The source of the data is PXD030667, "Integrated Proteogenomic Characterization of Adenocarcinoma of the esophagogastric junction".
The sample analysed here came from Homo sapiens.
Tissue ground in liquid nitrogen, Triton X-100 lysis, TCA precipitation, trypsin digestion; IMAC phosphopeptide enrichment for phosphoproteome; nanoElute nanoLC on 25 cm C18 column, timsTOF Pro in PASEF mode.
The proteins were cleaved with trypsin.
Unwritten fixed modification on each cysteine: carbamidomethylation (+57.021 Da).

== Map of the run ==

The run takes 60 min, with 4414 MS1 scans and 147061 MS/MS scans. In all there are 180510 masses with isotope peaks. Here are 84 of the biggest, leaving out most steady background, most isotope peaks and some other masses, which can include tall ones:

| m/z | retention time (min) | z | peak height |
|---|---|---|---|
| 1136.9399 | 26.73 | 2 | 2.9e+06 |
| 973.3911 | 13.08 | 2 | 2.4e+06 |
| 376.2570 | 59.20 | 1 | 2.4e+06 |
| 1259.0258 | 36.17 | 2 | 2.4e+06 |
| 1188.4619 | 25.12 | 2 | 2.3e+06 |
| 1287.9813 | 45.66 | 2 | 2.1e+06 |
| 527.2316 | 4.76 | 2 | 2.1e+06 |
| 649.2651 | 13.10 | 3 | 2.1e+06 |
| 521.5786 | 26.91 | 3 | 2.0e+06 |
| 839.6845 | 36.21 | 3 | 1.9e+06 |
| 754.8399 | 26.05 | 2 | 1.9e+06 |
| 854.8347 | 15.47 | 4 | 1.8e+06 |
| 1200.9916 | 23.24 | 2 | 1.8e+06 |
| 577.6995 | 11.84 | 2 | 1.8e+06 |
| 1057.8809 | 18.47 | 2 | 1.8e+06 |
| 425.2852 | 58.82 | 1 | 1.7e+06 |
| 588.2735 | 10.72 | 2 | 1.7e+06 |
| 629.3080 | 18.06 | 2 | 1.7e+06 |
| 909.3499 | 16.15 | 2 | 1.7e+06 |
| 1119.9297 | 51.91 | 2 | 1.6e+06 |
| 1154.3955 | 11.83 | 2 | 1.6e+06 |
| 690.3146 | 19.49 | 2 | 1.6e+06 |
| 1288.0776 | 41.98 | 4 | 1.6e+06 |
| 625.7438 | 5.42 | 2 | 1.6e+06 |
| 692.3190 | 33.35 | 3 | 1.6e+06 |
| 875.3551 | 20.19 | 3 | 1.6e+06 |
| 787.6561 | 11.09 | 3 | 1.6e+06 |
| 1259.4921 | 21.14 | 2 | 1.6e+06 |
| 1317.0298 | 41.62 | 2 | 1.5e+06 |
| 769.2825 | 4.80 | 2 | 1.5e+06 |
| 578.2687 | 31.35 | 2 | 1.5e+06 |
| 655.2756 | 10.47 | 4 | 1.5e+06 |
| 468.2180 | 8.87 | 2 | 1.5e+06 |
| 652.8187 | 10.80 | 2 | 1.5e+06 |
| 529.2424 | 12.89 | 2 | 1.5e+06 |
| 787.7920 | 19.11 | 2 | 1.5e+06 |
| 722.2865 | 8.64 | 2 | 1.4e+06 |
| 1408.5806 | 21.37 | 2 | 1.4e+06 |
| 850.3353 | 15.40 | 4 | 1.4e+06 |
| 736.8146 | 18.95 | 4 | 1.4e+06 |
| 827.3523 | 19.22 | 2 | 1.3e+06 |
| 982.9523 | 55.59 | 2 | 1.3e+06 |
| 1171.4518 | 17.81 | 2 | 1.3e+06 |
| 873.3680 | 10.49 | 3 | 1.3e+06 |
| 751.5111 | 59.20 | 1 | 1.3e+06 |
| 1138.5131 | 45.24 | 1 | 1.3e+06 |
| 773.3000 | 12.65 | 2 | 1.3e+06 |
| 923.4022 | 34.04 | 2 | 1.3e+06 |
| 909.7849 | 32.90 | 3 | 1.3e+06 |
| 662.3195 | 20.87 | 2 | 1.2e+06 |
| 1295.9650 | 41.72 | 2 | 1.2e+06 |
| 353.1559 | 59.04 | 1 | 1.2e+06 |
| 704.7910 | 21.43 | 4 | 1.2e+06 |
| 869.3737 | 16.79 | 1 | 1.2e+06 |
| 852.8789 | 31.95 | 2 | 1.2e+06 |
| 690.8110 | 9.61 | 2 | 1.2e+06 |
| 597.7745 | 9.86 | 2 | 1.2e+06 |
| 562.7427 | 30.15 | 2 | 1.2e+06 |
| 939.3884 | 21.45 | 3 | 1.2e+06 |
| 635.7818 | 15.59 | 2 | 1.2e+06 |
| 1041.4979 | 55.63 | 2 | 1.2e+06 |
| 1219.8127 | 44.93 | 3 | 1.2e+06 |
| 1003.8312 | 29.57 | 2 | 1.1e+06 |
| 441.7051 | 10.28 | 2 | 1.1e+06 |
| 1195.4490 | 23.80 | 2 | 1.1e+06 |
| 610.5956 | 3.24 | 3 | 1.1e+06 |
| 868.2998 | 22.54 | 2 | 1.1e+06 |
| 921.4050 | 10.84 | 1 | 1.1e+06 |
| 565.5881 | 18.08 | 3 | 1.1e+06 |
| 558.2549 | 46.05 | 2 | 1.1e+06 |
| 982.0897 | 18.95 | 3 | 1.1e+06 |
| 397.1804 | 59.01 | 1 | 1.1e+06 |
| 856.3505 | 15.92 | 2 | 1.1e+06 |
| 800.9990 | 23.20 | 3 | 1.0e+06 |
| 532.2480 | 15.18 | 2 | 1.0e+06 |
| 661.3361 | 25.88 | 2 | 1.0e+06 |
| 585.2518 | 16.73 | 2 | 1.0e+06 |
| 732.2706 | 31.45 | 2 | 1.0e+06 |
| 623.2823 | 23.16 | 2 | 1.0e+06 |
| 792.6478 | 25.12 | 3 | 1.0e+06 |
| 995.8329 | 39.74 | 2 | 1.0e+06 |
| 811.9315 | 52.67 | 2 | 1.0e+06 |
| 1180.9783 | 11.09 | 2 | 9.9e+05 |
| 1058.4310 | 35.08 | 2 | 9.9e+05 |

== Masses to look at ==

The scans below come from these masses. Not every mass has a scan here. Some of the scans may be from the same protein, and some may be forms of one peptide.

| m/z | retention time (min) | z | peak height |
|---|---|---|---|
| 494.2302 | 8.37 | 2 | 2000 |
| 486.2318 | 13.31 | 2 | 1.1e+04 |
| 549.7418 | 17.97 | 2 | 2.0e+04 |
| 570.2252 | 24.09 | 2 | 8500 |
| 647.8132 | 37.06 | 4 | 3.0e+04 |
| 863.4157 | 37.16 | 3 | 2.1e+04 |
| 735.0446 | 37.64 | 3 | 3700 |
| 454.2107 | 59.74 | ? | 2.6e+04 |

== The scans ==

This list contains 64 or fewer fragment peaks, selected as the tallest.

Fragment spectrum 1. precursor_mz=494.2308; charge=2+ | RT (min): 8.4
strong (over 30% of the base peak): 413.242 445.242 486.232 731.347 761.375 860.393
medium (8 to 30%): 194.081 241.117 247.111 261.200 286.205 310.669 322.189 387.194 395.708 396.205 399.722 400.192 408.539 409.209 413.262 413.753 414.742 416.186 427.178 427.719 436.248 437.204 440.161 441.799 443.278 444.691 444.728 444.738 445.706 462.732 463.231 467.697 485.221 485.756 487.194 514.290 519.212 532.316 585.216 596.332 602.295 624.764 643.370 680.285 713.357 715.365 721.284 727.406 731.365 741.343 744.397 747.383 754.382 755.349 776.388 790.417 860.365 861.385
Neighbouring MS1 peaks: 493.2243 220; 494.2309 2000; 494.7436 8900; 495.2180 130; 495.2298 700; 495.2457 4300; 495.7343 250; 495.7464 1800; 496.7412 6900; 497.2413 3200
Top hit: VM(+15.99)EKGS(+79.97)LK [90%]
Fragment assignments: b2 247.111; y6-98(2+) 322.189; y7-98(2+) 395.708; y7(2+) 444.691; precursor-98(2+) 445.242; precursor-18(2+) 485.221; b4-18 486.232; y6-98 643.370; y6 741.343; y7-98 790.417

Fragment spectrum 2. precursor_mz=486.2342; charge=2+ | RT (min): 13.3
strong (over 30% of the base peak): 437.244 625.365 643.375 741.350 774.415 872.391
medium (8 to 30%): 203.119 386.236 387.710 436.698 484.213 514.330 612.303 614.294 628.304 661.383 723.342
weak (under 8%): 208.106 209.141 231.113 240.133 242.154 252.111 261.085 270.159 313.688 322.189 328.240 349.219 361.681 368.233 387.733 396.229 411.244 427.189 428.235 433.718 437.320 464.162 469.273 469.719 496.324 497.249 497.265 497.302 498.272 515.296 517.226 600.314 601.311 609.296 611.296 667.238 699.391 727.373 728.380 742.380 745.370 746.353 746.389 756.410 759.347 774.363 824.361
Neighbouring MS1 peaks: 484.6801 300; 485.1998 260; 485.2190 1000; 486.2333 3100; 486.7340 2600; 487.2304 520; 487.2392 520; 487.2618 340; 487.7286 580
Compared with scan 1, the neutral mass is about 15.99 Da lighter. The peaks in common include that scan's y6. Shifted by that mass, divided by the ion's charge: scan 1's b2 to 231.113, y7(2+) to 436.698.
Top hit: VMEKGS(+79.97)LK [99%]
Fragment assignments: a2 203.119; b2 231.113; y6-98(2+) 322.189; y4-98 386.236; y7-98(2+) 387.710; y3 427.189; y7(2+) 436.698; precursor-98(2+) 437.244; y4 484.213; y5-98 514.330; y5 612.303; b6-98 614.294; y6-98 643.375; y6-18 723.342; b7-98 727.373; y6 741.350; y7-98 774.415; y7 872.391

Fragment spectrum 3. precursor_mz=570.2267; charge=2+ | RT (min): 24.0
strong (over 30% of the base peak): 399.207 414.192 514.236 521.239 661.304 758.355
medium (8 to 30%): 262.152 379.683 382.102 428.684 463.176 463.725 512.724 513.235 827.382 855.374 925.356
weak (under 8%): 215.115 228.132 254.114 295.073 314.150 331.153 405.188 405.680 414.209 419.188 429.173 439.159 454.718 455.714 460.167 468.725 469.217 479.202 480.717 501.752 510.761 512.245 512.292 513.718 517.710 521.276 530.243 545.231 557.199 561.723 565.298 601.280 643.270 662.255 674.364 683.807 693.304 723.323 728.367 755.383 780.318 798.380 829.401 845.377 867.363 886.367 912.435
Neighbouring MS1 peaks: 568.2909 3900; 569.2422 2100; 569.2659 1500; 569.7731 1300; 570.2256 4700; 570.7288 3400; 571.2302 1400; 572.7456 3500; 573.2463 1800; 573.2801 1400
Top hit: DVS(+79.97)PFDHSR [99%]
Fragment assignments: y2 262.152; y5(2+) 331.153; y6(2+) 379.683; b3 382.102; y3 399.207; y7-98(2+) 414.192; y7(2+) 463.176; y8-98(2+) 463.725; y8(2+) 512.724; y4 514.236; precursor-98(2+) 521.239; precursor-17(2+) 561.723; b6-98 643.270; y5 661.304; y6 758.355; b7-98 780.318; y7-98 827.382; b8-98 867.363; y7 925.356

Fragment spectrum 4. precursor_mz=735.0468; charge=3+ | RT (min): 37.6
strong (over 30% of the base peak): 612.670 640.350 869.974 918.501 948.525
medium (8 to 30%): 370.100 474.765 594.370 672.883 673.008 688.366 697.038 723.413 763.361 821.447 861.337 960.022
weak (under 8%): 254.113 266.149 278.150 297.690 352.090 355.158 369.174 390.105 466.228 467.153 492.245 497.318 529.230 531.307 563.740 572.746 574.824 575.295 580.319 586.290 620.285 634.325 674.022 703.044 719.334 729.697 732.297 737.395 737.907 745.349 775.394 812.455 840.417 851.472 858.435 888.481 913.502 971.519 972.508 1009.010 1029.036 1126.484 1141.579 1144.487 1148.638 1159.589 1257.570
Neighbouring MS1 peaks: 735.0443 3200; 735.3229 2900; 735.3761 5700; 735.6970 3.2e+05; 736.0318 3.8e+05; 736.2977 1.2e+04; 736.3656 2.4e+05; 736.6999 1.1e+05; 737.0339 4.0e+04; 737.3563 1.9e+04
Top hit: TSPKPAVVET(+79.97)VTTAKPQQIQ [20%]; alternatively TSPKPAVVETVT(+79.97)TAKPQQIQ [15%]
Same sequence; the site is what is uncertain.
Fragment assignments for the leading candidate: b11-18(2+) 586.290; y7 812.455; y8 913.502; b18(2+) 972.508; b19(2+) 1029.036

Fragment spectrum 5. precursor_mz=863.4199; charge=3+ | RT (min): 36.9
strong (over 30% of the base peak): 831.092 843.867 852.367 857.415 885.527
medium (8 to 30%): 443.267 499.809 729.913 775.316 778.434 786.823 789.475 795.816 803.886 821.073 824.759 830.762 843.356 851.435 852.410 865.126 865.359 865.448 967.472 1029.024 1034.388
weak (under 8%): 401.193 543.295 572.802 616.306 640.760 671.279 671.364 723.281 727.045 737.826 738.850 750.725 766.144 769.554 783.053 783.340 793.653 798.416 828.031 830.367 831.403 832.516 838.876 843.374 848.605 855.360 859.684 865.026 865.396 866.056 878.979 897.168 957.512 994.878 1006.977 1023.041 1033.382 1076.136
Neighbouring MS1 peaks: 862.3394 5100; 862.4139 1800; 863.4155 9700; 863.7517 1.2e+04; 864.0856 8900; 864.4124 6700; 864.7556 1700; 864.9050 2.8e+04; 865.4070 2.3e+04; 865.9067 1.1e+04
Top hit: ELS(+79.97)HEDLEPPPEHIPPPPRPPK [60%]
Fragment assignments: y8(2+) 443.267; y9(2+) 499.809; y19(3+) 727.045; y13(2+) 729.913; y14(2+) 778.434; b13-18(2+) 786.823; precursor-98(3+) 830.762; precursor-98(3+)+i 831.092; b14-18(2+) 843.356; b14(2+) 852.367; precursor-18(3+) 857.415; y8 885.527; b8 1033.382

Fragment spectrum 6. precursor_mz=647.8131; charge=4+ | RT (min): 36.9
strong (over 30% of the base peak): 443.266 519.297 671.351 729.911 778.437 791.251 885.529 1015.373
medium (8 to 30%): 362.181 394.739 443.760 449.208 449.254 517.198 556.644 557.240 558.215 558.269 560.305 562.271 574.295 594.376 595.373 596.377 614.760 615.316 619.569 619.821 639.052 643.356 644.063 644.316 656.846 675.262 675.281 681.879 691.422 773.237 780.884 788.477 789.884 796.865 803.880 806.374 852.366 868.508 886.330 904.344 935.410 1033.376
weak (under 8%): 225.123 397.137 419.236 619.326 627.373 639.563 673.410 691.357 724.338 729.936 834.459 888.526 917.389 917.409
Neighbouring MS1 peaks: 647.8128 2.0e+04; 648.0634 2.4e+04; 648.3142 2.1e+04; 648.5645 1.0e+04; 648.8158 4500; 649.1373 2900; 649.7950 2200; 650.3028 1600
Top hit: ELS(+79.97)HEDLEPPPEHIPPPPRPPK [90%]
Fragment assignments: b2-18 225.123; y7(2+) 394.739; y8(2+) 443.266; b4-98 449.208; b8(2+) 517.198; y14(3+) 519.297; internal-PPPEH 558.269; internal-PPEHI 574.295; y5 594.376; internal-PPPEHI 671.351; y6 691.422; y13(2+) 729.911; b6-18 773.237; y14(2+) 778.437; y7 788.477; b6 791.251; b7-98 806.374; y15-17(2+) 834.459; b14(2+) 852.366; y8-17 868.508; y8 885.529; b7-18 886.330; b7 904.344; b8-98 935.410; b8-18 1015.373; b8 1033.376

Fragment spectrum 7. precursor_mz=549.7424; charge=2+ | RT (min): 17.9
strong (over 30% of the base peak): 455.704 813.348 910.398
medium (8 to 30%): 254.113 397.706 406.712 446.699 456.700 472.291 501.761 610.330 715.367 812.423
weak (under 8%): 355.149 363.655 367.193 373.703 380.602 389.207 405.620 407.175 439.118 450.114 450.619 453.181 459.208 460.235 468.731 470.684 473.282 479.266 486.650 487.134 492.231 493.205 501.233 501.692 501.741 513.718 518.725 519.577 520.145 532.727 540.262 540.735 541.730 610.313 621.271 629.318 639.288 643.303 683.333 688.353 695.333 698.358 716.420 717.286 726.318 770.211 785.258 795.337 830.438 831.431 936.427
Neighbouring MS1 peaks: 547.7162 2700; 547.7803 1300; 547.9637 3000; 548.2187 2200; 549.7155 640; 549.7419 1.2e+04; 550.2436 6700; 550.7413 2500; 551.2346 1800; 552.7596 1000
Top hit: STPSSS(+79.97)PSLR [98%]
Fragment assignments: y6-17(2+) 355.149; y8-98(2+) 406.712; y7(2+) 407.175; y8-18(2+) 446.699; y8(2+) 455.704; y4 472.291; precursor-18(2+) 540.735; y5-18 621.271; y5 639.288; y7-98 715.367; y6 726.318; y7-18 795.337; y8-98 812.423; y7 813.348; y8 910.398

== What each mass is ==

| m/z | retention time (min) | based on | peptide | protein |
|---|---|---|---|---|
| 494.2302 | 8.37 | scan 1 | VM(+15.99)EKGS(+79.97)LK | PTPN1 |
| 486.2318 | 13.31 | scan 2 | VMEKGS(+79.97)LK | PTPN1 |
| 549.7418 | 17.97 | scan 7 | STPSSS(+79.97)PSLR | GRAMD1A |
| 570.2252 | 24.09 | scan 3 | DVS(+79.97)PFDHSR | PTPN1 |
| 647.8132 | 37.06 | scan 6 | ELS(+79.97)HEDLEPPPEHIPPPPRPPK | PTPN1 |
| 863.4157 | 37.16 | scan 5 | ELS(+79.97)HEDLEPPPEHIPPPPRPPK (uncertain) | PTPN1, if the peptide is right |
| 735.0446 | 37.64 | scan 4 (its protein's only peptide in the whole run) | TSPKPAVVET(+79.97)VTTAKPQQIQ (only a guess) | MARS1, if the peptide is right (rests on one peptide) |
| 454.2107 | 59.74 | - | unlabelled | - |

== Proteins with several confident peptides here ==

- Scans 1, 2, 3 and 6: 3 peptides of Tyrosine-protein phosphatase non-receptor type 1 (PTPN1, P18031). These scans cover residues 48-56, 113-120 and 293-314 of its 435 residues. Scan 5 may belong here too.